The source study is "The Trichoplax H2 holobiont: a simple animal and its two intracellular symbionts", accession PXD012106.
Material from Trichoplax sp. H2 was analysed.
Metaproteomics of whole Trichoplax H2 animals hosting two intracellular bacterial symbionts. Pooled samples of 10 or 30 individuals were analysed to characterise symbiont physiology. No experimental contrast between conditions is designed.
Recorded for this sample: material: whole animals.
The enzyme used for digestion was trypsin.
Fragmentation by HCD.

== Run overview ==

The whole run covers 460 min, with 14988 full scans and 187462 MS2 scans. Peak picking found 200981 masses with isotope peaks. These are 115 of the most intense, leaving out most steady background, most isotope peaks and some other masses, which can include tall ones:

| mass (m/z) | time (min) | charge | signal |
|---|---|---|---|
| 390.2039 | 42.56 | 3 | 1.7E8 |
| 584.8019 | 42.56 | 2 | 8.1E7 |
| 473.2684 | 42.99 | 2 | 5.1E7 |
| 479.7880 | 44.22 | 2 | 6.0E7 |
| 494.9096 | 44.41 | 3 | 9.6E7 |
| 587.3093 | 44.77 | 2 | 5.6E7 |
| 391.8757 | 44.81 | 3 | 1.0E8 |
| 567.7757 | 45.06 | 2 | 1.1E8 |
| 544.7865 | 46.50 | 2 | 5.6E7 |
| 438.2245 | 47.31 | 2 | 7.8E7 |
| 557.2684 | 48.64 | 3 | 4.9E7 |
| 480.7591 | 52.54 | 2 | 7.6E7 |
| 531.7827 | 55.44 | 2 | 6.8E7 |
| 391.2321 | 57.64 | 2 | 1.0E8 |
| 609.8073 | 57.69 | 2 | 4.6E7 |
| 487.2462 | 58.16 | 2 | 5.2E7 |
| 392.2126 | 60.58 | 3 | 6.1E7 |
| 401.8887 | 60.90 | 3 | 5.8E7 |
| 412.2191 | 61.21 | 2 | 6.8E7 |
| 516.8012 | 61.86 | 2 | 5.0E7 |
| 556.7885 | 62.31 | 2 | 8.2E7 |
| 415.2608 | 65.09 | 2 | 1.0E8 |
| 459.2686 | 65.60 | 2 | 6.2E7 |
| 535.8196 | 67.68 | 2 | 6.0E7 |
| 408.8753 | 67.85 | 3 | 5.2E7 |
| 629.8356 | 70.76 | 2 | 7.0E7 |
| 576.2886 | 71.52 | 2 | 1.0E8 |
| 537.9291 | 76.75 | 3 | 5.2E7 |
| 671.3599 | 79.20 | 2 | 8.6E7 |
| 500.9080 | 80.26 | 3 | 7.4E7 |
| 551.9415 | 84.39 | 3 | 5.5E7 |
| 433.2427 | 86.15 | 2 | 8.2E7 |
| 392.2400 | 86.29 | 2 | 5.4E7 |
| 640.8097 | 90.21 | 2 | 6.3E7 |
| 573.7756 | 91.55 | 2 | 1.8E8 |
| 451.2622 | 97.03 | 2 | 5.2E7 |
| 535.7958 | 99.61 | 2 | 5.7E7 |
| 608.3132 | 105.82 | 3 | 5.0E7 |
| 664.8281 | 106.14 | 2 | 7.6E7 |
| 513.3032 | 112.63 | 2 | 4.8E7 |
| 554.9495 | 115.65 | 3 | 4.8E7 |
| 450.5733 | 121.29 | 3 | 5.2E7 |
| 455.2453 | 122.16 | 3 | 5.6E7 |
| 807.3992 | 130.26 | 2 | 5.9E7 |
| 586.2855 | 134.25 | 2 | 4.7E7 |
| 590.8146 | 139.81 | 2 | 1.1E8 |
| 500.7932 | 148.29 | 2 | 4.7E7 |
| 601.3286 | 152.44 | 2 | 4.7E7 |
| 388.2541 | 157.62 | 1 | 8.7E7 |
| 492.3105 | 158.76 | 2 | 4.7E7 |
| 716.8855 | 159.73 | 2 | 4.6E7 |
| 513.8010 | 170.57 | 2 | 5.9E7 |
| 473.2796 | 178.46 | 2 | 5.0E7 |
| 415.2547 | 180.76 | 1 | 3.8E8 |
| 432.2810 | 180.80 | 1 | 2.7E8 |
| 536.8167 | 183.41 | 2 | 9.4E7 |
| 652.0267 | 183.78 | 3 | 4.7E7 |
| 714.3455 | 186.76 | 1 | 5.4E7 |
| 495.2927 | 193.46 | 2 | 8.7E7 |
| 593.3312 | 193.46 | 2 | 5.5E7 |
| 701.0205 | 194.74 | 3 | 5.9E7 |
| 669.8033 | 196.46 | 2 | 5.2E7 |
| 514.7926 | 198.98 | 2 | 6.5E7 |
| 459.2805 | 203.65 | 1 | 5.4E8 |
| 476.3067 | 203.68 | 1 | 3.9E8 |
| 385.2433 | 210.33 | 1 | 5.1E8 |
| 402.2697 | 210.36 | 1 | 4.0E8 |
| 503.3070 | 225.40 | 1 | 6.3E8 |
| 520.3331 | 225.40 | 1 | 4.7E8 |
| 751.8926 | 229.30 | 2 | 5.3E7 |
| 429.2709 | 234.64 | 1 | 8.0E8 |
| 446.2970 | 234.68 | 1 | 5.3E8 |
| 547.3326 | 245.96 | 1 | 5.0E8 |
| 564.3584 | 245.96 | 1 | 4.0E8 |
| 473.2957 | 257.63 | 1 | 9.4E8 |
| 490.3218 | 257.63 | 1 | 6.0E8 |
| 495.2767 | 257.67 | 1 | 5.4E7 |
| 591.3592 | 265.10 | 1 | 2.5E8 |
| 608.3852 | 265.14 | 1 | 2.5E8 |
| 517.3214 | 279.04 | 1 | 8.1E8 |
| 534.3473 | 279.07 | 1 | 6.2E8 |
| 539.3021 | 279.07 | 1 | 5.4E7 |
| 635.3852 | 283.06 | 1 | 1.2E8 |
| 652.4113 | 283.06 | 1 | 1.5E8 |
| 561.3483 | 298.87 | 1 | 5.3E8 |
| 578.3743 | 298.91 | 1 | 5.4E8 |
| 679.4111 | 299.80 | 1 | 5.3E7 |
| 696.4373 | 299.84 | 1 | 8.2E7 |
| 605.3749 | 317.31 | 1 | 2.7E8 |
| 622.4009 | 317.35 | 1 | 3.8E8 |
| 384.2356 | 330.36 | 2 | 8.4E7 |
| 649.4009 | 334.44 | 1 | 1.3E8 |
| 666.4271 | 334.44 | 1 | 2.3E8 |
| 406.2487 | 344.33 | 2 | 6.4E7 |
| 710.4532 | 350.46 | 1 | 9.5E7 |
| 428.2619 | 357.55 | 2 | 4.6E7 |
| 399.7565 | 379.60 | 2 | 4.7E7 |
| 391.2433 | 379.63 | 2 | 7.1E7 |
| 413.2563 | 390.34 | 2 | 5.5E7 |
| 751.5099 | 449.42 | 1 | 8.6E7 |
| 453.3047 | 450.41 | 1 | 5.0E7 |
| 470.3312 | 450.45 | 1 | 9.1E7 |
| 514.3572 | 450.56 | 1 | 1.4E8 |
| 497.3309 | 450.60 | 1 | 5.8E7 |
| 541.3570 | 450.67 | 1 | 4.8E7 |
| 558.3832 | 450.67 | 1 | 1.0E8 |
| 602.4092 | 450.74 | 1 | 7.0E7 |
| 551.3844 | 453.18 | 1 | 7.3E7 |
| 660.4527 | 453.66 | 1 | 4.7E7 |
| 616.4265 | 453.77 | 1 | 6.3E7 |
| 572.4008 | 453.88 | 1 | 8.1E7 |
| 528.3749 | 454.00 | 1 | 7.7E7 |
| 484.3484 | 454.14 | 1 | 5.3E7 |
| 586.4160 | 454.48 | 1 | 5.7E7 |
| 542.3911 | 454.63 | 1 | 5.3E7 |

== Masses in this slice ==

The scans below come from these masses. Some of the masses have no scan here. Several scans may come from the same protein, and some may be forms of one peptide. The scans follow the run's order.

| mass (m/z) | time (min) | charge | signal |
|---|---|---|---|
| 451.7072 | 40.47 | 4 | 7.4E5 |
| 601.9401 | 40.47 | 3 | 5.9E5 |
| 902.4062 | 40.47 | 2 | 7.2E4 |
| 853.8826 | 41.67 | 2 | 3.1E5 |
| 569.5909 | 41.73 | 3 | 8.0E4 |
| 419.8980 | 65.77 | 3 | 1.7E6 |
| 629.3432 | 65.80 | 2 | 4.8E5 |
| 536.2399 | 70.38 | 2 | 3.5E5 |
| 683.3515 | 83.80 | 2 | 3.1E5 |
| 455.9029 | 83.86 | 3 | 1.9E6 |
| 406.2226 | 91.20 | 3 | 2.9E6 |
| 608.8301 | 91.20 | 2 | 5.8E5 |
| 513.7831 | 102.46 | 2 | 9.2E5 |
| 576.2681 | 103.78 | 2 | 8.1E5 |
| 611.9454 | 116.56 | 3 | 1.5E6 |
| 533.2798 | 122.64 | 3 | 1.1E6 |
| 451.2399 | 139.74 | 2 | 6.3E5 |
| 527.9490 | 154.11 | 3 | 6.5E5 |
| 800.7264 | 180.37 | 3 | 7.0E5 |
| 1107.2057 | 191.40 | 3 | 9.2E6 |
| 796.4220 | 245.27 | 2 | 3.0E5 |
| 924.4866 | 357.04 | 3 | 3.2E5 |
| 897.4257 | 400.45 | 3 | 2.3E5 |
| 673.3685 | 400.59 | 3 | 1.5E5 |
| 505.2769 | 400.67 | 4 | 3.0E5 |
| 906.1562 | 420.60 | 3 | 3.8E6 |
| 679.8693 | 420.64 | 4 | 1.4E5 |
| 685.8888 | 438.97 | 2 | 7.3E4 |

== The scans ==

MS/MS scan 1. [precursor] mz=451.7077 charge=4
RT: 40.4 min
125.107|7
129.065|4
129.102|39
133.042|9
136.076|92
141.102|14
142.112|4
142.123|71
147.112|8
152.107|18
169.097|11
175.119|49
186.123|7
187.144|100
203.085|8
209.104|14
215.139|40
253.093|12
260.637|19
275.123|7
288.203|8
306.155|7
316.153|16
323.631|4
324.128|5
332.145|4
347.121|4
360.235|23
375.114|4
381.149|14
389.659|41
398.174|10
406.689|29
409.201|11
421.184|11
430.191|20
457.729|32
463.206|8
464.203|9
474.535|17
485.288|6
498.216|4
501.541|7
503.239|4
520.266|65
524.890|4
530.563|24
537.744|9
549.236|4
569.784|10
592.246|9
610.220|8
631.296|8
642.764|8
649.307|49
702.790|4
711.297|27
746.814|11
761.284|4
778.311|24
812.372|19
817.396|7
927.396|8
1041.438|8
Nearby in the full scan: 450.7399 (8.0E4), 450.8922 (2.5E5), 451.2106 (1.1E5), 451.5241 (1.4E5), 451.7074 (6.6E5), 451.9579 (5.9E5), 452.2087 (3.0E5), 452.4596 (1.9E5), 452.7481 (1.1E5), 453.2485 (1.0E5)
Suggested sequence: ITPAHDQNDYEC[Carbamidomethyl]GKR
Confidence in the match: 99%
Not ruled out: none close
From: valine--tRNA ligase (TRIADDRAFT_21001, B3RP34, Trichoplax adhaerens)
Marked peaks:
y(1): 175.119
y(3): 360.235
y(4): 520.266
y(4)++: 260.637
y(5): 649.307
y(6): 812.372
y(6)++: 406.689
y(7): 927.396
y(7)++: 464.203
y(8): 1041.438
y(10)++: 642.764
y(11)++: 711.297
y(11)+++: 474.535
y(12)++: 746.814
y(12)+++: 498.216
y(13)+++: 530.563
b(2): 215.139
y(4)-NH3: 503.239
y(5)-H2O: 631.296
y(5)-H2O++: 316.153
y(6)-NH3++: 398.174
y(11)-NH3++: 702.790
a(2): 187.144
internal-PA-CO: 141.102
internal-PA: 169.097
internal-GK: 186.123
internal-AH: 209.104
internal-HD: 253.093
internal-PAH: 306.155
internal-AHD: 324.128
internal-HDQ: 381.149
internal-PAHD: 421.184
Imm-C(cam): 133.042
Imm-Y: 136.076

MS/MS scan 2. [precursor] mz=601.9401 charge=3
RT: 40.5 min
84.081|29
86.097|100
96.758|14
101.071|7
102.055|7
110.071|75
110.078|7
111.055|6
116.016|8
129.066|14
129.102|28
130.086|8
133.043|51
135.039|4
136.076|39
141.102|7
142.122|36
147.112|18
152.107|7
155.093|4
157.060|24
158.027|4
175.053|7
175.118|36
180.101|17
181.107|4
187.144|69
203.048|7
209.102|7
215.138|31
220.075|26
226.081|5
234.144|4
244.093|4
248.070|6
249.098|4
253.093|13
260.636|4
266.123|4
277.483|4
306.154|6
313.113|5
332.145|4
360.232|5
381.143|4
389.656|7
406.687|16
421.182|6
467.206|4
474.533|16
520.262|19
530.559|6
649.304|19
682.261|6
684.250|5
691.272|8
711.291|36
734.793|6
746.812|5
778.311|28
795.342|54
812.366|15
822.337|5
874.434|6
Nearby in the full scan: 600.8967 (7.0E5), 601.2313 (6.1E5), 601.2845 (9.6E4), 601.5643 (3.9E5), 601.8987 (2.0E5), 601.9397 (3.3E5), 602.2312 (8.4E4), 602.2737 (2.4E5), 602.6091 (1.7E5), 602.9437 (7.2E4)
The same neutral mass as scan 1, at another charge and at about the same time. The peaks in common include scan 1's y(4), y(4)++, y(5), y(6), y(6)++, y(11)++, y(12)++ and y(13)+++.
Suggested sequence: ITPAHDQNDYEC[Carbamidomethyl]GKR
Confidence in the match: 99%
Not ruled out: none close
From: valine--tRNA ligase (TRIADDRAFT_21001, B3RP34, Trichoplax adhaerens)
Marked peaks:
y(1): 175.118
y(3): 360.232
y(4): 520.262
y(4)++: 260.636
y(5): 649.304
y(6): 812.366
y(6)++: 406.687
y(11)++: 711.291
y(12)++: 746.812
y(13)++: 795.342
y(13)+++: 530.559
b(2): 215.138
a(2): 187.144
internal-AH-CO: 181.107
internal-AH: 209.102
internal-DQ: 244.093
internal-HD: 253.093
internal-PAH: 306.154
internal-PAHD: 421.182
Imm-K-NH3: 84.081
Imm-L/I: 86.097
Imm-Q: 101.071
Imm-E: 102.055
Imm-H: 110.071
Imm-C(cam): 133.043
Imm-Y: 136.076

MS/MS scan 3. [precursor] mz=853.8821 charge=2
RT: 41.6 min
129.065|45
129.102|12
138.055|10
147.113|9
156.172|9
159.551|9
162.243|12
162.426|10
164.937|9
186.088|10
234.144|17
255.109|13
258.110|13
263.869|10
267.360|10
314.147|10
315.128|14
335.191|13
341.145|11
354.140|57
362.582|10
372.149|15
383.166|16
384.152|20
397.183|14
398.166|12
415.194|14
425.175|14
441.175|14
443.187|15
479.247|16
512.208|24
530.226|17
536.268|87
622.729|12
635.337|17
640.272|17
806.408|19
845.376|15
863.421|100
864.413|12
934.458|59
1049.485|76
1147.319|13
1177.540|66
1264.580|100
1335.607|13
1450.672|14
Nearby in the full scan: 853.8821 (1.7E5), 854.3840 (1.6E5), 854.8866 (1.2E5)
Suggested sequence: GAEGGASGADAGGNVGGSTSK
Confidence in the match: 99%
Not ruled out: none close
From: Signal recognition particle 19 kDa protein (TRIADDRAFT_22815, B3RS35, Trichoplax adhaerens)
Marked peaks:
y(1): 147.113
y(2): 234.144
y(3): 335.191
y(5): 479.247
y(6): 536.268
y(7): 635.337
y(9): 806.408
y(10): 863.421
y(11): 934.458
y(12): 1049.485
y(14): 1177.540
y(15): 1264.580
y(16): 1335.607
b(2): 129.065
b(3): 258.110
b(4): 315.128
b(5): 372.149
b(6): 443.187
b(7): 530.226
y(1)-H2O: 129.102
b(5)-H2O: 354.140
b(6)-H2O: 425.175
b(7)-H2O: 512.208
b(9)-H2O: 640.272
a(6): 415.194
precursor-NH3++: 845.376
internal-GGA: 186.088

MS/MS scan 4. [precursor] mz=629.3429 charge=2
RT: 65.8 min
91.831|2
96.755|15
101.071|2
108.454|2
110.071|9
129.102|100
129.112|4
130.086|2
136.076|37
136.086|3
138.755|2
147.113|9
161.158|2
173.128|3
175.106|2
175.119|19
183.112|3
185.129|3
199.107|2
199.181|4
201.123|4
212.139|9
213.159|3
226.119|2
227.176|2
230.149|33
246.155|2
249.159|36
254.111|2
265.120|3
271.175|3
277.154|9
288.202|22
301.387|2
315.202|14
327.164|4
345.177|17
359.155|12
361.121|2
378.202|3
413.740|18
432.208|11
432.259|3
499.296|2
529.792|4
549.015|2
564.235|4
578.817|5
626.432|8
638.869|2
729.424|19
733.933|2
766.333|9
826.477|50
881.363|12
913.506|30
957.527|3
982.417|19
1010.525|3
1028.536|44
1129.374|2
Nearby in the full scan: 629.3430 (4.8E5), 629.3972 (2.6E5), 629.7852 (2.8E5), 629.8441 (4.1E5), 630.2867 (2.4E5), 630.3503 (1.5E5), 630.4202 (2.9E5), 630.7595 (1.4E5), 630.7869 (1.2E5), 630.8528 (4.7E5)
Suggested sequence: TKDSPPSISVAR
Confidence in the match: 99%
Not ruled out: none close
From: valine--tRNA ligase (TRIADDRAFT_21001, B3RP34, Trichoplax adhaerens)
Marked peaks:
y(1): 175.119
y(2): 246.155
y(4): 432.259
y(7): 729.424
y(8): 826.477
y(8)++: 413.740
y(9): 913.506
y(10): 1028.536
y(11)++: 578.817
b(2): 230.149
b(3): 345.177
b(4): 432.208
y(10)-H2O: 1010.525
b(2)-H2O: 212.139
b(3)-H2O: 327.164
internal-SI-CO: 173.128
internal-SI-H2O: 183.112
internal-SI: 201.123
Imm-R: 129.112

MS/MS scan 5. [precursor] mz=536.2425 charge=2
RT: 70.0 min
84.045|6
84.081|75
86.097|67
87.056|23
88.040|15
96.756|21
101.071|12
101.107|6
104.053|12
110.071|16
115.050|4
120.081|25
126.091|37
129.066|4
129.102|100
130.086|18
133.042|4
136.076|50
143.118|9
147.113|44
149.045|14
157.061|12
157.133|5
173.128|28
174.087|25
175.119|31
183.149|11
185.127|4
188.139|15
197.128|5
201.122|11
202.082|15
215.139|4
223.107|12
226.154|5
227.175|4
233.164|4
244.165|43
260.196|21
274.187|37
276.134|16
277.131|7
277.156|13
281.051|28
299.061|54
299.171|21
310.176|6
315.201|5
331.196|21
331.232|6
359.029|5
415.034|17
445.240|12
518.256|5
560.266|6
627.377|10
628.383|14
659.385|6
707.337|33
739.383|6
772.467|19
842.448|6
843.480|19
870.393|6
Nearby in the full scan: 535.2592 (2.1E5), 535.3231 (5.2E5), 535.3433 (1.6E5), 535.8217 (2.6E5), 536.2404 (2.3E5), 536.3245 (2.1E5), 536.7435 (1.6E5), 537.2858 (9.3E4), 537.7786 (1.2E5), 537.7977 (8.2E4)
Suggested sequence: NSYFDNPSK
Confidence in the match: 90%
Not ruled out: NSYFDNSPK, 5%
Two adjacent residues could be the other way round.
From: Signal recognition particle 19 kDa protein (TRIADDRAFT_22815, B3RS35, Trichoplax adhaerens)
Marked peaks, assuming the first:
y(1): 147.113
y(3): 331.196
y(4): 445.240
y(5): 560.266
y(6): 707.337
y(7): 870.393
b(2): 202.082
y(1)-H2O: 129.102
y(1)-NH3: 130.086
a(1): 87.056
a(2): 174.087
Imm-K-NH3: 84.081
Imm-D: 88.040
Imm-K: 101.107
Imm-F: 120.081
Imm-Y: 136.076

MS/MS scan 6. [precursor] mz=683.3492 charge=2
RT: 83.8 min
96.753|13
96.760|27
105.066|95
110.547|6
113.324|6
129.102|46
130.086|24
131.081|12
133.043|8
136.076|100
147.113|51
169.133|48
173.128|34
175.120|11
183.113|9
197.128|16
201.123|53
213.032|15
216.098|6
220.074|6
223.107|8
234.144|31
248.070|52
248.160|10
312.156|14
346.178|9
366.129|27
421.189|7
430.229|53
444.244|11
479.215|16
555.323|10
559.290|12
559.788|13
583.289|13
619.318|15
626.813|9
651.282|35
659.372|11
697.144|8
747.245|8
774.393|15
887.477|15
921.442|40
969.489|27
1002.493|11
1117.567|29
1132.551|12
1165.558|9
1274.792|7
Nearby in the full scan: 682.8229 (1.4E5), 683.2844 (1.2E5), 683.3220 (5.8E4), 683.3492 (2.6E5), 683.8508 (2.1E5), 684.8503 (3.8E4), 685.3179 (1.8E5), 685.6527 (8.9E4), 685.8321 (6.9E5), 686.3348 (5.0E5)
Suggested sequence: ISYDIDTKPGEK
Confidence in the match: 99%
Not ruled out: none close
From: valine--tRNA ligase (TRIADDRAFT_21001, B3RP34, Trichoplax adhaerens)
Marked peaks:
y(1): 147.113
y(4): 430.229
y(6): 659.372
y(7): 774.393
y(8): 887.477
y(8)++: 444.244
y(9): 1002.493
y(10): 1165.558
y(10)++: 583.289
y(11)++: 626.813
b(2): 201.123
b(4): 479.215
y(1)-H2O: 129.102
y(1)-NH3: 130.086
b(2)-H2O: 183.113
b(3)-H2O: 346.178
a(2): 173.128
internal-SYD: 366.129
Imm-Y: 136.076

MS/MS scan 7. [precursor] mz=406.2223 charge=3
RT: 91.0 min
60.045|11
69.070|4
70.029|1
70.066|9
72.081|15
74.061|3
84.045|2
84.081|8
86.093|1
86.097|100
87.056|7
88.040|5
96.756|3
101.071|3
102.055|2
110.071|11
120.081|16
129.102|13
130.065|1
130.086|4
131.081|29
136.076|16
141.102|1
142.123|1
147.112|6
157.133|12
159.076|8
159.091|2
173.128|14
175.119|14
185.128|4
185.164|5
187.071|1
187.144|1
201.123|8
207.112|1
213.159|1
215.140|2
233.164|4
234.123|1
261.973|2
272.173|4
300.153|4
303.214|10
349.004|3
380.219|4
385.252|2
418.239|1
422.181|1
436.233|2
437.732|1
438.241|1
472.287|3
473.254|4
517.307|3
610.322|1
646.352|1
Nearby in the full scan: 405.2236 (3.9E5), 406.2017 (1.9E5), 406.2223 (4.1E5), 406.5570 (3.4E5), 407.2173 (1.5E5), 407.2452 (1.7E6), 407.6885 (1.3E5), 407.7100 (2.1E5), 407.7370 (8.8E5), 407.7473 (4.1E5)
Suggested sequence: SAIADIEVDKR
Confidence in the match: 99%
Not ruled out: none close
From: valine--tRNA ligase (TRIADDRAFT_21001, B3RP34, Trichoplax adhaerens)
Marked peaks:
y(1): 175.119
y(2): 303.214
y(3): 418.239
y(4): 517.307
y(5): 646.352
y(6)++: 380.219
y(7)++: 437.732
y(8)++: 473.254
b(2): 159.076
a(1): 60.045
a(2): 131.081
internal-AI-CO: 157.133
internal-AI: 185.128
internal-AD: 187.071
internal-IAD: 300.153
Imm-V: 72.081
Imm-E-H2O: 84.045
Imm-K-NH3: 84.081
Imm-L/I: 86.097
Imm-D: 88.040
Imm-E: 102.055

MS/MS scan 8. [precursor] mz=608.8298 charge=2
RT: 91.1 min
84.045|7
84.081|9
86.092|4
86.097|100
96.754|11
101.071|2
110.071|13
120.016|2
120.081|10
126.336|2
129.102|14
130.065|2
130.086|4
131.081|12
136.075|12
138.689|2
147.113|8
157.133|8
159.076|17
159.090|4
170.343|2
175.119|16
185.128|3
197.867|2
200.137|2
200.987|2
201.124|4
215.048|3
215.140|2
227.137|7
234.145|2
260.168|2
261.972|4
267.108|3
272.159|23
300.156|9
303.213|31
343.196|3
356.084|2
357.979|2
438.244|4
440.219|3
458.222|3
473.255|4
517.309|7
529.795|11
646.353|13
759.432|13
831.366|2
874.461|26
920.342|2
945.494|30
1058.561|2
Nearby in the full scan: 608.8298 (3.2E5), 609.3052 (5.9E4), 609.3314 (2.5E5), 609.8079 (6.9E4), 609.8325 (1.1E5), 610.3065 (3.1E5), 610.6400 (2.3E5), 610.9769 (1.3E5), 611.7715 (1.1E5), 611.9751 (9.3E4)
The same neutral mass as scan 7, at another charge and at about the same time. Shared peaks include that scan's b(2), y(1), y(2), y(4), y(5) and y(8)++.
Suggested sequence: SAIADIEVDKR
Confidence in the match: 99%
Not ruled out: none close
From: valine--tRNA ligase (TRIADDRAFT_21001, B3RP34, Trichoplax adhaerens)
Marked peaks:
y(1): 175.119
y(2): 303.213
y(4): 517.309
y(5): 646.353
y(6): 759.432
y(7): 874.461
y(8): 945.494
y(8)++: 473.255
y(9)++: 529.795
b(2): 159.076
b(3): 272.159
b(4): 343.196
b(5): 458.222
b(5)-H2O: 440.219
a(2): 131.081
internal-AI-CO: 157.133
internal-AI: 185.128
internal-IAD: 300.156
Imm-E-H2O: 84.045
Imm-K-NH3: 84.081
Imm-L/I: 86.097

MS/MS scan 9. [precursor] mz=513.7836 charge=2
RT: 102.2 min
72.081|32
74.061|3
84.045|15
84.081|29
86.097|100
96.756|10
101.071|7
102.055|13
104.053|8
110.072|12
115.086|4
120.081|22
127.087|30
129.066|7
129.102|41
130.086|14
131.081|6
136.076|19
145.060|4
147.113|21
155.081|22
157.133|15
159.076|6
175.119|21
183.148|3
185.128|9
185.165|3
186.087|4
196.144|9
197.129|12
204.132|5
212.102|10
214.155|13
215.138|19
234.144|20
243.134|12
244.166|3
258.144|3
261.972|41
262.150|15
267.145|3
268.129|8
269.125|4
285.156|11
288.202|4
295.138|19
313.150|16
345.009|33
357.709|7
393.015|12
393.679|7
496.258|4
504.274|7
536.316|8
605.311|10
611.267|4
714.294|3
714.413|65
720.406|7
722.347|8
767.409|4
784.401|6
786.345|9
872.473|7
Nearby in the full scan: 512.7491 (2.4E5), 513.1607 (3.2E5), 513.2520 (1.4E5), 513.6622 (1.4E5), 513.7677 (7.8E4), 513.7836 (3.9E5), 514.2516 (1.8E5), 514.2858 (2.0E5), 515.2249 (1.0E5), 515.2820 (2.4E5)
Suggested sequence: GPGTPLLESR
Confidence in the match: 99%
Not ruled out: none close
From: Uncharacterized protein (TRIADDRAFT_7057, B3S3K5, Trichoplax adhaerens)
Marked peaks:
y(1): 175.119
y(2): 262.150
y(4): 504.274
y(6): 714.413
y(6)++: 357.709
b(2): 155.081
b(3): 212.102
b(4): 313.150
b(4)-H2O: 295.138
a(2): 127.087
a(4): 285.156
Imm-T: 74.061
Imm-E-H2O: 84.045
Imm-L/I: 86.097
Imm-E: 102.055

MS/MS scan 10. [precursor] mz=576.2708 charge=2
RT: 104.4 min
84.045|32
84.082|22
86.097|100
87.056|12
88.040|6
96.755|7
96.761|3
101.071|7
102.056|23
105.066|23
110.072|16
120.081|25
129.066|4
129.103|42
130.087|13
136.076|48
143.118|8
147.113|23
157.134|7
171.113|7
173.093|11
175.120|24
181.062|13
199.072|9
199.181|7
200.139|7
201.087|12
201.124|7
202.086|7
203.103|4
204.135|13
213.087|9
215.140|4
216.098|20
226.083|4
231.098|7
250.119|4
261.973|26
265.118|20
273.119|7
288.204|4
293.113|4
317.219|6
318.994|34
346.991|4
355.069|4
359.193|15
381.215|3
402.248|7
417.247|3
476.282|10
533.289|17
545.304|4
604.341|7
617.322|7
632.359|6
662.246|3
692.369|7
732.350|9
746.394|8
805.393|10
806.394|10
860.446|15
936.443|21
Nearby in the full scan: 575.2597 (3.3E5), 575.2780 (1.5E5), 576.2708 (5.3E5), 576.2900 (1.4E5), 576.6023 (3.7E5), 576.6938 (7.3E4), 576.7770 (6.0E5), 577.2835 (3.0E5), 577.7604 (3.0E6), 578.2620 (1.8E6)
Suggested sequence: SQGFDAEIER
Confidence in the match: 99%
Not ruled out: none close
From: Signal recognition particle 19 kDa protein (TRIADDRAFT_22815, B3RS35, Trichoplax adhaerens)
Marked peaks:
y(1): 175.120
y(3): 417.247
y(5): 617.322
y(6): 732.350
y(8): 936.443
b(2): 216.098
b(3): 273.119
b(2)-NH3: 199.072
Imm-E-H2O: 84.045
Imm-L/I: 86.097
Imm-D: 88.040
Imm-Q: 101.071
Imm-E: 102.056
Imm-F: 120.081
Probably co-isolated: YENNVMNIR [z=2] - y(2) 288.204, b(2) 293.113, y(3) 402.248, y(4) 533.289, y(5) 632.359, y(6) 746.394, y(7) 860.446

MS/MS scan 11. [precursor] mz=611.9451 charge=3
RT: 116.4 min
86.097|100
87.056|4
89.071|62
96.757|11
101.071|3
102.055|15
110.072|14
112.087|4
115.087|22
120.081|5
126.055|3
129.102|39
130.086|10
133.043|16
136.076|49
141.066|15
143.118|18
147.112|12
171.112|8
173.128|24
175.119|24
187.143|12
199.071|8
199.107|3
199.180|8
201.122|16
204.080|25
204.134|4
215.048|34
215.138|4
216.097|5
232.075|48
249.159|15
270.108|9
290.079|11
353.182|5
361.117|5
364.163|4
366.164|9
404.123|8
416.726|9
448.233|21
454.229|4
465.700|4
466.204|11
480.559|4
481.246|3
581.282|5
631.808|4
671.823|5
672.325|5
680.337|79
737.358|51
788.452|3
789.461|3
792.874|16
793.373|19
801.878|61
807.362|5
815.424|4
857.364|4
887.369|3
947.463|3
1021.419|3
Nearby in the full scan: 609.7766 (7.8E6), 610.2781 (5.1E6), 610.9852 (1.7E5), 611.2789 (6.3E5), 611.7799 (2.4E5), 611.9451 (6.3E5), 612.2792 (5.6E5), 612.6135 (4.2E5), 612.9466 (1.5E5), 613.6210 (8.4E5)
Suggested sequence: AC[Carbamidomethyl]ENPTAEEIRDIC[Carbamidomethyl]R
Confidence in the match: 99%
Not ruled out: none close
From: Signal recognition particle 19 kDa protein (TRIADDRAFT_22815, B3RS35, Trichoplax adhaerens)
Marked peaks:
y(1): 175.119
y(3): 448.233
y(6)++: 416.726
y(7)++: 481.246
y(9)++: 581.282
y(10)++: 631.808
y(11)++: 680.337
y(12)++: 737.358
y(13)++: 801.878
b(2): 232.075
b(3): 361.117
y(6)-NH3: 815.424
y(11)-NH3++: 671.823
y(13)-H2O++: 792.874
y(13)-NH3++: 793.373
a(2): 204.080
internal-PT-CO: 171.112
internal-PT: 199.107
internal-C[Carbamidomethyl]E: 290.079
internal-C[Carbamidomethyl]EN: 404.123
Imm-L/I: 86.097
Imm-N: 87.056
Imm-E: 102.055
Imm-R-NH3: 112.087
Imm-C(cam): 133.043
y(11)-NH3++ M+1: 672.325

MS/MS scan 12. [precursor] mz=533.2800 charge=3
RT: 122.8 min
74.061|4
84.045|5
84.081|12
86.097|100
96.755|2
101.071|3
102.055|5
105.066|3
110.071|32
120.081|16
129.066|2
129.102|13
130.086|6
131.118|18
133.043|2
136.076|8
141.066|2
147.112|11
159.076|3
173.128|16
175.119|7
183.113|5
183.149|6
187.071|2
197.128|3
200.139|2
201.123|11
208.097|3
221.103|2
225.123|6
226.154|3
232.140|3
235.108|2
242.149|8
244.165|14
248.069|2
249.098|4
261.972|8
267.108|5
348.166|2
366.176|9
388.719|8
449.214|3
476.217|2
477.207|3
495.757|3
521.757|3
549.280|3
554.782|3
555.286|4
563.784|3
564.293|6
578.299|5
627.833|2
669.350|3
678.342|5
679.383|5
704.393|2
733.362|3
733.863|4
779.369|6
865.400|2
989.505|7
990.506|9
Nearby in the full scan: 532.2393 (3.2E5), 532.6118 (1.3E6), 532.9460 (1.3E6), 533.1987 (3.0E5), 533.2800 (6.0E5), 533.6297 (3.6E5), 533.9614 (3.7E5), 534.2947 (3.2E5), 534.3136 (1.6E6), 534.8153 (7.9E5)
Suggested sequence: IETM[Oxidation]LGDTAVAVHPK
Confidence in the match: 90%
Not ruled out: none close
From: valine--tRNA ligase (TRIADDRAFT_21001, B3RP34, Trichoplax adhaerens)
Marked peaks:
y(1): 147.112
y(1)++: 74.061
y(2): 244.165
y(12)++: 627.833
y(13)++: 678.342
y(1)-H2O: 129.102
y(1)-NH3: 130.086
y(2)-H2O: 226.154
y(4)-NH3++: 232.140
y(13)-H2O++: 669.350
y(14)-H2O++: 733.863
b(2)-H2O: 225.123
internal-AVA: 242.149
Imm-E-H2O: 84.045
Imm-K-NH3: 84.081
Imm-L/I: 86.097
Imm-E: 102.055
Imm-H: 110.071

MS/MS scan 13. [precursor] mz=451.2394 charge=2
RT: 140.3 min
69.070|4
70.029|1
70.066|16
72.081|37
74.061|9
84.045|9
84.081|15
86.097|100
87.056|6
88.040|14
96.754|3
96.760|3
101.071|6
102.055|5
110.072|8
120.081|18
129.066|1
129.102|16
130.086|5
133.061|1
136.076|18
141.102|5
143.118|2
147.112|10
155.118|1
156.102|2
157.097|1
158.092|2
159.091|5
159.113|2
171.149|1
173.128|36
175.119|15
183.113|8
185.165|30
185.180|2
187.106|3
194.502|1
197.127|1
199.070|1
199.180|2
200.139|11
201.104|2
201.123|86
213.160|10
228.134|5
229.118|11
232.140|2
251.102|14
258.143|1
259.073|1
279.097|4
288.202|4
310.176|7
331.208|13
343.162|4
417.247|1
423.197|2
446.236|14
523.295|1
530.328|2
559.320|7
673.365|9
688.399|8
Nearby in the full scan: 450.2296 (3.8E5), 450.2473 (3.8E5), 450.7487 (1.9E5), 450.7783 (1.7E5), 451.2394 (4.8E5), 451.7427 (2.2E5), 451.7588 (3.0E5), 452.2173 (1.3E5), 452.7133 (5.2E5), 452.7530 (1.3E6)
Suggested sequence: DINLDVGR
Confidence in the match: 99%
Not ruled out: none close
From: valine--tRNA ligase (TRIADDRAFT_21001, B3RP34, Trichoplax adhaerens)
Marked peaks:
y(1): 175.119
y(2): 232.140
y(3): 331.208
y(4): 446.236
y(5): 559.320
y(6): 673.365
b(2): 229.118
b(3): 343.162
y(1)-NH3: 158.092
a(1): 88.040
a(2): 201.123
internal-VG-CO: 129.102
internal-VG: 157.097
internal-IN-CO: 200.139
internal-IN: 228.134
Imm-V: 72.081
Imm-L/I: 86.097
Imm-N: 87.056

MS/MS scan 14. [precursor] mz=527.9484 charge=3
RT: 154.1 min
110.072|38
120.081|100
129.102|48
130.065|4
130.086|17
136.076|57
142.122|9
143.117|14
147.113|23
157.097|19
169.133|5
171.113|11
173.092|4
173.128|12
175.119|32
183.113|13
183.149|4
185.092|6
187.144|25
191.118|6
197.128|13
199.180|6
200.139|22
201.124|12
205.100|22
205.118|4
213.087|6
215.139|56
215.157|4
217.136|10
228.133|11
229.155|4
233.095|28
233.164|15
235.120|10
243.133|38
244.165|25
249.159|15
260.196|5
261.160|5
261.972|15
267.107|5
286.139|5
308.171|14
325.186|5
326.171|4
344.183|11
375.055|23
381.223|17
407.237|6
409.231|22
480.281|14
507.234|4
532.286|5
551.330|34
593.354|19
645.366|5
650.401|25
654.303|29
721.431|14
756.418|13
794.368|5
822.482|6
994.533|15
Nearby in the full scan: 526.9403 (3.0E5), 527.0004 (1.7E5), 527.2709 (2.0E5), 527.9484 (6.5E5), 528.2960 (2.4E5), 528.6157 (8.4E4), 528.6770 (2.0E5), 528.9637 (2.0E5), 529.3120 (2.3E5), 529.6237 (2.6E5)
Suggested sequence: IETMLGDTAVAVHPK
Confidence in the match: 99%
Not ruled out: none close
From: valine--tRNA ligase (TRIADDRAFT_21001, B3RP34, Trichoplax adhaerens)
Marked peaks:
y(1): 147.113
y(2): 244.165
y(3): 381.223
y(3)++: 191.118
y(5): 551.330
y(6): 650.401
y(7): 721.431
y(8): 822.482
y(10): 994.533
b(2): 243.133
b(3): 344.183
y(1)-H2O: 129.102
y(1)-NH3: 130.086
b(3)-H2O: 326.171
a(2): 215.139
internal-LGD: 286.139
internal-AVH: 308.171
internal-VAVH: 407.237
Imm-H: 110.072

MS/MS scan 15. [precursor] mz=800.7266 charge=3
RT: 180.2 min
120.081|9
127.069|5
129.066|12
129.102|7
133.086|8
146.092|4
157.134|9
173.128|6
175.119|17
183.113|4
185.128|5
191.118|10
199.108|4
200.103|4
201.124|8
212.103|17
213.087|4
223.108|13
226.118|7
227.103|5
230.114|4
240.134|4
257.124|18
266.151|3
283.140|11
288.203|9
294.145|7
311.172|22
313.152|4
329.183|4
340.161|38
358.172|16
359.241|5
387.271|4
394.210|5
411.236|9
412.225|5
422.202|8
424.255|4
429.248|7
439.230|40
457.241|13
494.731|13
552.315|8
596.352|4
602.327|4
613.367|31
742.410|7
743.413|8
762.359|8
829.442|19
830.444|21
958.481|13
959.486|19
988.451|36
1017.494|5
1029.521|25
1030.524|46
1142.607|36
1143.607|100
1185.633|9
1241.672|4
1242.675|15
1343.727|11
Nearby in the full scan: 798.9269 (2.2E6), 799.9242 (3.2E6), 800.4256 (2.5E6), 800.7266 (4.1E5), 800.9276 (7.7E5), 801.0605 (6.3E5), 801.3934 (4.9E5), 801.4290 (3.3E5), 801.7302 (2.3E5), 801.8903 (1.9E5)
Suggested sequence: AIQGQKEDFPQGIPEC[Carbamidomethyl]GADALR
Confidence in the match: 90%
Not ruled out: none close
From: valine--tRNA ligase (TRIADDRAFT_21001, B3RP34, Trichoplax adhaerens)
Marked peaks:
y(1): 175.119
y(2): 288.203
y(3): 359.241
y(6): 602.327
y(7): 762.359
y(9): 988.451
y(9)++: 494.731
b(2): 185.128
b(9): 1017.494
y(4)-NH3: 457.241
a(2): 157.134
Imm-F: 120.081
Probably co-isolated: GAQTVIAESEPEVLR [z=2] - b(2) 129.066, b(3) 257.124, b(4) 358.172, y(3) 387.271, y(5) 613.367, y(6) 742.410, y(7) 829.442, y(8) 958.481, y(9) 1029.521, y(10) 1142.607, y(11) 1241.672

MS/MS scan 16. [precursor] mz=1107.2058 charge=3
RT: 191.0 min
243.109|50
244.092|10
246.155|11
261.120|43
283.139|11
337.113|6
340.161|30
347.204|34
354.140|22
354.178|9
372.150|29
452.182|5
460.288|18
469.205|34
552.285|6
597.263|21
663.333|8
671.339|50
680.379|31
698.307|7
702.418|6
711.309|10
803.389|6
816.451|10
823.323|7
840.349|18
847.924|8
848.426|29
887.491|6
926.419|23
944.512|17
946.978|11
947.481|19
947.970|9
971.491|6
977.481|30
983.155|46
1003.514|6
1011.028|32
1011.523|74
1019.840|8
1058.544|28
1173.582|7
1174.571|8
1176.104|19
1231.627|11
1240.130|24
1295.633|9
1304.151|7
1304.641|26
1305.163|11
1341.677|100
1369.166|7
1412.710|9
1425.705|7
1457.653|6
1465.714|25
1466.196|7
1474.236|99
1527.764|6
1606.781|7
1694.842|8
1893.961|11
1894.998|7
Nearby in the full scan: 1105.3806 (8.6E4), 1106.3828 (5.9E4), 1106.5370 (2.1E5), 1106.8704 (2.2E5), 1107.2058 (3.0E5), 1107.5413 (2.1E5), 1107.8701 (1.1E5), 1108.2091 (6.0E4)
Suggested sequence: not identified

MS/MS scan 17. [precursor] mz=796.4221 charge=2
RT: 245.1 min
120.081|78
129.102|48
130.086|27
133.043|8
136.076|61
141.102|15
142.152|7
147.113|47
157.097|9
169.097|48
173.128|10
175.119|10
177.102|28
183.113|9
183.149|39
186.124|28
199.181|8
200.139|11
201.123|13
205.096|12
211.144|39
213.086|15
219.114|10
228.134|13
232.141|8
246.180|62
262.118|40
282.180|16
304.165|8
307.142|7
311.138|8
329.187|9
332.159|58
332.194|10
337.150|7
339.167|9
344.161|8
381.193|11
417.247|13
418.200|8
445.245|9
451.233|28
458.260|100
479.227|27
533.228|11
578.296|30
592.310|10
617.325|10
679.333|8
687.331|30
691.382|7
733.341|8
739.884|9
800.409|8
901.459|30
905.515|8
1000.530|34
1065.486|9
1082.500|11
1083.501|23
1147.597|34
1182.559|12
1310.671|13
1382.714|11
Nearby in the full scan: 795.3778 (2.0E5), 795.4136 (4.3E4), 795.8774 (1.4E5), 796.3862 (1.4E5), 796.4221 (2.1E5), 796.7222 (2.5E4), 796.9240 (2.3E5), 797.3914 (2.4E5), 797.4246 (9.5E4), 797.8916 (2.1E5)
Suggested sequence: IPAYFVTINDPDVK
Confidence in the match: 99%
Not ruled out: none close
From: valine--tRNA ligase (TRIADDRAFT_21001, B3RP34, Trichoplax adhaerens)
Marked peaks:
y(1): 147.113
y(2): 246.180
y(4): 458.260
y(6): 687.331
y(7): 800.409
y(8): 901.459
y(8)++: 451.233
y(9): 1000.530
y(10): 1147.597
y(11): 1310.671
y(13)++: 739.884
b(2): 211.144
b(3): 282.180
b(4): 445.245
b(5): 592.310
b(6): 691.382
b(8): 905.515
y(1)-H2O: 129.102
y(1)-NH3: 130.086
a(2): 183.149
a(4): 417.247
internal-PA-CO: 141.102
internal-PA: 169.097
internal-VT-CO: 173.128
internal-VT-H2O: 183.113
internal-IN-CO: 200.139
internal-VT: 201.123
internal-DP: 213.086
internal-IN: 228.134
internal-YF: 311.138
internal-PAY: 332.159
internal-PAYF: 479.227
internal-PAYFV: 578.296
Imm-F: 120.081
Imm-Y: 136.076

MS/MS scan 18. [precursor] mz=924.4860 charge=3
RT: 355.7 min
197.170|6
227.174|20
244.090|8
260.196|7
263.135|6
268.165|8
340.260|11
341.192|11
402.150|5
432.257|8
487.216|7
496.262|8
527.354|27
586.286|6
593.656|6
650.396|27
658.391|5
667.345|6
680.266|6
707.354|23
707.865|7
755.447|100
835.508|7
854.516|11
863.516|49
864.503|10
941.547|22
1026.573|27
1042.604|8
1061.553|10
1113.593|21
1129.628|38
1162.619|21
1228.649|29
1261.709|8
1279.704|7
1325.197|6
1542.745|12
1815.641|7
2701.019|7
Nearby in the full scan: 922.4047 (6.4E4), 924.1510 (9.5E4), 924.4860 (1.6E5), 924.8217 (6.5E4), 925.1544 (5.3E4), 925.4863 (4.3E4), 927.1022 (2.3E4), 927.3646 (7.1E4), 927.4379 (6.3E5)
Suggested sequence: no reliable match

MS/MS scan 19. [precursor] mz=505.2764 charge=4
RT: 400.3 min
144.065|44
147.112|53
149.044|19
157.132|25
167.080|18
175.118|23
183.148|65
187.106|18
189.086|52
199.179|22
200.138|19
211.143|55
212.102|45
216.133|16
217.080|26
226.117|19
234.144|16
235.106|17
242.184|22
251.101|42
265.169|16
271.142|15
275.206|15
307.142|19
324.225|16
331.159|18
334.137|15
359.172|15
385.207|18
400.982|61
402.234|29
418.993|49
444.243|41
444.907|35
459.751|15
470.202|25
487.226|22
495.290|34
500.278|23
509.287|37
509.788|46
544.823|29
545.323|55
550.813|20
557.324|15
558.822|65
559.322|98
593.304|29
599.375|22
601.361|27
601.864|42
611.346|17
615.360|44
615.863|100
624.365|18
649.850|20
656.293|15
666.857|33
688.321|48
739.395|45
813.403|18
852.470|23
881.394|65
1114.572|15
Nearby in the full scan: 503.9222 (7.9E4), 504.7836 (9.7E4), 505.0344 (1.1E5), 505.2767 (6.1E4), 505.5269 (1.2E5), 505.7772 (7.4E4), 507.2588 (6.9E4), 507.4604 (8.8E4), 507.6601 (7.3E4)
Suggested sequence: SKDIIEPLLKPQWYC[Carbamidomethyl]K
Confidence in the match: 99%
Not ruled out: none close
From: valine--tRNA ligase (TRIADDRAFT_21001, B3RP34, Trichoplax adhaerens)
Marked peaks:
y(1): 147.112
y(2): 307.142
y(3): 470.202
y(6): 881.394
y(10)++: 666.857
y(10)+++: 444.907
b(2): 216.133
b(3): 331.159
b(4): 444.243
b(5): 557.324

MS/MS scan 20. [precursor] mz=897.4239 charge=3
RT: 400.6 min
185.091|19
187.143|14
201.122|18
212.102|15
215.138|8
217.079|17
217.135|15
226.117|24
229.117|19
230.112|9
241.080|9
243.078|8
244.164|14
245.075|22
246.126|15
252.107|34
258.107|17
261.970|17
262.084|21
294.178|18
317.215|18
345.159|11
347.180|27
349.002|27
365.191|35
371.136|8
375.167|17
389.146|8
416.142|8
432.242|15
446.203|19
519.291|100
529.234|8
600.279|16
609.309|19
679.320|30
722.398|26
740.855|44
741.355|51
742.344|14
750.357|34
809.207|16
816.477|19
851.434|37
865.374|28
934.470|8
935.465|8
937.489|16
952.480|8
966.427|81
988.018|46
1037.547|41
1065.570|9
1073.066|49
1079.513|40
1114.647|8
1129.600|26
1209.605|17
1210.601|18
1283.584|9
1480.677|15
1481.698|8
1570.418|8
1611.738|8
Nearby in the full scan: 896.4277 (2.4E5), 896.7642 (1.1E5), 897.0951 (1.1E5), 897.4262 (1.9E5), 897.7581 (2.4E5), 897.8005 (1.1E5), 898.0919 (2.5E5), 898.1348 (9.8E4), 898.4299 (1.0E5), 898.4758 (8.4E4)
Suggested sequence: HNLPFIETIDENGMITDAC[Carbamidomethyl]PQFK
Confidence in the match: 99%
Not ruled out: none close
From: valine--tRNA ligase (TRIADDRAFT_21001, B3RP34, Trichoplax adhaerens)
Marked peaks:
y(2): 294.178
y(4): 519.291
y(5): 679.320
y(6): 750.357
y(7): 865.374
y(8): 966.427
y(9): 1079.513
b(2): 252.107
b(3): 365.191
b(5): 609.309
b(6): 722.398
b(7): 851.434
b(8): 952.480
b(9): 1065.570
b(13)++: 740.855
b(14): 1611.738
b(3)-H2O: 347.180
b(8)-H2O: 934.470
b(8)-NH3: 935.465
internal-TI-CO: 187.143
internal-ID-CO: 201.122
internal-TI: 215.138
internal-TD: 217.079
internal-PQ: 226.117
internal-ID: 229.117
internal-DE: 245.075
b(13)++ M+1: 741.355
Probably co-isolated: TATC[Carbamidomethyl]LAVTSVNSEDKNALATLVDAVK [z=3] - y(3) 317.215, y(4) 432.242, y(8) 816.477, y(11) 1114.647

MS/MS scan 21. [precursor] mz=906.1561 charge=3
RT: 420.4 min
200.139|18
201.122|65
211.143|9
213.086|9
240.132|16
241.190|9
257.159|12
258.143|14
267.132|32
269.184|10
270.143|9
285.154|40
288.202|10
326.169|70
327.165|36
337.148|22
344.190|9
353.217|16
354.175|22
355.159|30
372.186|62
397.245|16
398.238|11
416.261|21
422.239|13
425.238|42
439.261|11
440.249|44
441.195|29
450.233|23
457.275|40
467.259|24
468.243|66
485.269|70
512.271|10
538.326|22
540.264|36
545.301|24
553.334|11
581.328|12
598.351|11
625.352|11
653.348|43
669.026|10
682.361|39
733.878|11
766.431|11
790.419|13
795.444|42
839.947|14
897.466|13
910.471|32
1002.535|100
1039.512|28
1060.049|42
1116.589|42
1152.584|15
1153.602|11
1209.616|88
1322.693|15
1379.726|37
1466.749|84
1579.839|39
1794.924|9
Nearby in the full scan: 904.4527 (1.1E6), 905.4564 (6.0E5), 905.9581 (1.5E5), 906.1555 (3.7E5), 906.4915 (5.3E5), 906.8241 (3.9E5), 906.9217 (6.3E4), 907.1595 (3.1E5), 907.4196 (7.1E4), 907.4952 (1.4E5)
Suggested sequence: SLGNIIDPLDVISGIGLEDLHEQLR
Confidence in the match: 99%
Not ruled out: none close
From: valine--tRNA ligase (TRIADDRAFT_21001, B3RP34, Trichoplax adhaerens)
Marked peaks:
y(2): 288.202
y(3): 416.261
y(4): 545.301
y(5): 682.361
y(6): 795.444
y(7): 910.471
y(8): 1039.512
y(9): 1152.584
y(10): 1209.616
y(11): 1322.693
y(12): 1379.726
y(13): 1466.749
y(13)++: 733.878
y(14): 1579.839
y(14)++: 790.419
y(15)++: 839.947
y(16)++: 897.466
y(18)++: 1002.535
y(19)++: 1060.049
y(20)++: 1116.589
b(2): 201.122
b(3): 258.143
b(4): 372.186
b(5): 485.269
b(6): 598.351
y(11)-NH3++: 653.348
b(3)-H2O: 240.132
b(4)-H2O: 354.175
b(4)-NH3: 355.159
b(5)-H2O: 467.259
b(5)-NH3: 468.243
b(6)-NH3: 581.328
a(4): 344.190
a(5): 457.275
internal-PL: 211.143
internal-DP: 213.086
internal-LGN: 285.154
internal-IDP: 326.169
internal-LGNI: 398.238
internal-PLDV: 425.238
internal-DPLD: 441.195
internal-PLDVIS: 625.352

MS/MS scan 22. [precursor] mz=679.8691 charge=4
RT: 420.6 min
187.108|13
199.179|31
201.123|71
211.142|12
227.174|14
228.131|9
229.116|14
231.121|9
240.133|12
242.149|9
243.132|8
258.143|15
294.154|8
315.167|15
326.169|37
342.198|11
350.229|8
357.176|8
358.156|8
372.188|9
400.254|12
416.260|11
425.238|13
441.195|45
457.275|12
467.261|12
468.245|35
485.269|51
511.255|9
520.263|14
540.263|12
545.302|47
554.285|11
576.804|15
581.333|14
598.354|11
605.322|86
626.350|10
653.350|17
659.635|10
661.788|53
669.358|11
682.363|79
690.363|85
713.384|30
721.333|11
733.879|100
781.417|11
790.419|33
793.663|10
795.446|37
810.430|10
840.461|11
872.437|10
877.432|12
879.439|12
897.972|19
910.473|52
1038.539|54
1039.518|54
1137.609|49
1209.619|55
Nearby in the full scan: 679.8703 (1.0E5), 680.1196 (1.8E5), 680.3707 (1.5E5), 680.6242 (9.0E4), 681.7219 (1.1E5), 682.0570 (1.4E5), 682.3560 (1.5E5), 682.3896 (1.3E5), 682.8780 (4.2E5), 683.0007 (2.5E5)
Same neutral mass as scan 21, in a different charge state and at about the same time. Recurring here: scan 21's y(4), y(5), y(6), y(7), y(8), y(10), y(13)++ and y(14)++.
Suggested sequence: SLGNIIDPLDVISGIGLEDLHEQLR
Confidence in the match: 99%
Not ruled out: none close
From: valine--tRNA ligase (TRIADDRAFT_21001, B3RP34, Trichoplax adhaerens)
Marked peaks:
y(3): 416.260
y(4): 545.302
y(5): 682.363
y(6): 795.446
y(7): 910.473
y(8): 1039.518
y(8)++: 520.263
y(9)++: 576.804
y(10): 1209.619
y(10)++: 605.322
y(12)++: 690.363
y(13)++: 733.879
y(14)++: 790.419
b(2): 201.123
b(3): 258.143
b(4): 372.188
b(5): 485.269
b(6): 598.354
b(7): 713.384
b(8): 810.430
b(10): 1038.539
b(11): 1137.609
y(8)-H2O++: 511.255
y(11)-NH3++: 653.350
y(14)-H2O++: 781.417
b(3)-H2O: 240.133
b(5)-H2O: 467.261
b(5)-NH3: 468.245
b(6)-NH3: 581.333
a(5): 457.275
internal-II-CO: 199.179
internal-PL: 211.142
internal-II: 227.174
internal-ID: 229.116
internal-QL: 242.149
internal-LE: 243.132
internal-SGIG: 315.167
internal-IDP: 326.169
internal-PLDV: 425.238
internal-DPLD: 441.195

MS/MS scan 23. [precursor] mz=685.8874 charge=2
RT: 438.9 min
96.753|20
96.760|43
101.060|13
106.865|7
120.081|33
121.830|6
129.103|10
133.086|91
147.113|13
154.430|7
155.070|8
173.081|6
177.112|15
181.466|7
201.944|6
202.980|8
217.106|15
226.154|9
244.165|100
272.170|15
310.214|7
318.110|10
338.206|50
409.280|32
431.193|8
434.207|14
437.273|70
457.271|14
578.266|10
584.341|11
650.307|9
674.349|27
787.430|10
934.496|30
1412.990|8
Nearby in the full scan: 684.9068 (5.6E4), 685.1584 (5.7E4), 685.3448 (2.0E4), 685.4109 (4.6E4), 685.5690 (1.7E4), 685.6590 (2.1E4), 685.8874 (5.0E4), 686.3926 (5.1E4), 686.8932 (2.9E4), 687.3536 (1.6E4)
Suggested sequence: [Gln->pyro-Glu]-QLLVFIGEMIPK
Confidence in the match: 90%
Not ruled out: none close
From: Signal recognition particle 19 kDa protein (TRIADDRAFT_22815, B3RS35, Trichoplax adhaerens)
Marked peaks:
y(1): 147.113
y(2): 244.165
y(6): 674.349
y(7): 787.430
y(8): 934.496
b(3): 338.206
b(4): 437.273
b(5): 584.341
y(1)-H2O: 129.103
y(2)-H2O: 226.154
a(3): 310.214
a(4): 409.280
internal-GEM: 318.110
internal-IGEM: 431.193
Imm-F: 120.081

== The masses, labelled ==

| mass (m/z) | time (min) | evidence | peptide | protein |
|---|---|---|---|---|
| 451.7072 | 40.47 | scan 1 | ITPAHDQNDYEC[Carbamidomethyl]GKR | valine--tRNA ligase (B3RP34) |
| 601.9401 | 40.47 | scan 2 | ITPAHDQNDYEC[Carbamidomethyl]GKR | valine--tRNA ligase (B3RP34) |
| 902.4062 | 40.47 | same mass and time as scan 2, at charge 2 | ITPAHDQNDYEC[Carbamidomethyl]GKR | valine--tRNA ligase (B3RP34) |
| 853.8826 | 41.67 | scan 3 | GAEGGASGADAGGNVGGSTSK | Signal recognition particle 19 kDa protein (B3RS35) |
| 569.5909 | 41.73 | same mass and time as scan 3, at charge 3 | GAEGGASGADAGGNVGGSTSK | Signal recognition particle 19 kDa protein (B3RS35) |
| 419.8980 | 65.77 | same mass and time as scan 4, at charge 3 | TKDSPPSISVAR | valine--tRNA ligase (B3RP34) |
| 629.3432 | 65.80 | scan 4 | TKDSPPSISVAR | valine--tRNA ligase (B3RP34) |
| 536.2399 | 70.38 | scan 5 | NSYFDNPSK | Signal recognition particle 19 kDa protein (B3RS35) |
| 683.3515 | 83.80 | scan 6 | ISYDIDTKPGEK | valine--tRNA ligase (B3RP34) |
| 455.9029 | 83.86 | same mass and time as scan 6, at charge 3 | ISYDIDTKPGEK | valine--tRNA ligase (B3RP34) |
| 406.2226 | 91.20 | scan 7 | SAIADIEVDKR | valine--tRNA ligase (B3RP34) |
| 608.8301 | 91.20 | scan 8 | SAIADIEVDKR | valine--tRNA ligase (B3RP34) |
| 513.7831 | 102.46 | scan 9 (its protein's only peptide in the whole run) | GPGTPLLESR | Uncharacterized protein (B3S3K5) (rests on one peptide) |
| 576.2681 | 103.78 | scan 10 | SQGFDAEIER | Signal recognition particle 19 kDa protein (B3RS35) |
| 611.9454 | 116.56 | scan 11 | AC[Carbamidomethyl]ENPTAEEIRDIC[Carbamidomethyl]R | Signal recognition particle 19 kDa protein (B3RS35) |
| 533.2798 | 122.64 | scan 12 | IETM[Oxidation]LGDTAVAVHPK | valine--tRNA ligase (B3RP34) |
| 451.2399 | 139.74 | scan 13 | DINLDVGR | valine--tRNA ligase (B3RP34) |
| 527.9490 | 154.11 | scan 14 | IETMLGDTAVAVHPK | valine--tRNA ligase (B3RP34) |
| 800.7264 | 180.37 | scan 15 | AIQGQKEDFPQGIPEC[Carbamidomethyl]GADALR | valine--tRNA ligase (B3RP34) |
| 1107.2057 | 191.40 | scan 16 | not assigned | - |
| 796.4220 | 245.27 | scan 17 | IPAYFVTINDPDVK | valine--tRNA ligase (B3RP34) |
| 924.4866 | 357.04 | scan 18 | not assigned | - |
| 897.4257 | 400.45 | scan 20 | HNLPFIETIDENGMITDAC[Carbamidomethyl]PQFK | valine--tRNA ligase (B3RP34) |
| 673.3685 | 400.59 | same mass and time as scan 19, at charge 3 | SKDIIEPLLKPQWYC[Carbamidomethyl]K | valine--tRNA ligase (B3RP34) |
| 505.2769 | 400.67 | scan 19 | SKDIIEPLLKPQWYC[Carbamidomethyl]K | valine--tRNA ligase (B3RP34) |
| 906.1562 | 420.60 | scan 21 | SLGNIIDPLDVISGIGLEDLHEQLR | valine--tRNA ligase (B3RP34) |
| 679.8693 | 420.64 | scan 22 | SLGNIIDPLDVISGIGLEDLHEQLR | valine--tRNA ligase (B3RP34) |
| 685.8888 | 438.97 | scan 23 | [Gln->pyro-Glu]-QLLVFIGEMIPK | Signal recognition particle 19 kDa protein (B3RS35) |

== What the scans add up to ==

- Scans 1, 2, 4, 6, 7, 8, 12, 13, 14, 15, 17, 19, 20, 21 and 22: 11 peptides of valine--tRNA ligase (TRIADDRAFT_21001, B3RP34, Trichoplax adhaerens). These scans cover residues 79-90, 284-294, 337-351, 391-428, 465-480, 530-543, 665-689, 701-722, 734-741 and 876-887 of its 1055 residues.
- Scans 3, 5, 10, 11 and 23: 5 peptides of Signal recognition particle 19 kDa protein (TRIADDRAFT_22815, B3RS35, Trichoplax adhaerens). These scans cover residues 40-64, 70-78, 102-113 and 122-142 of its 151 residues.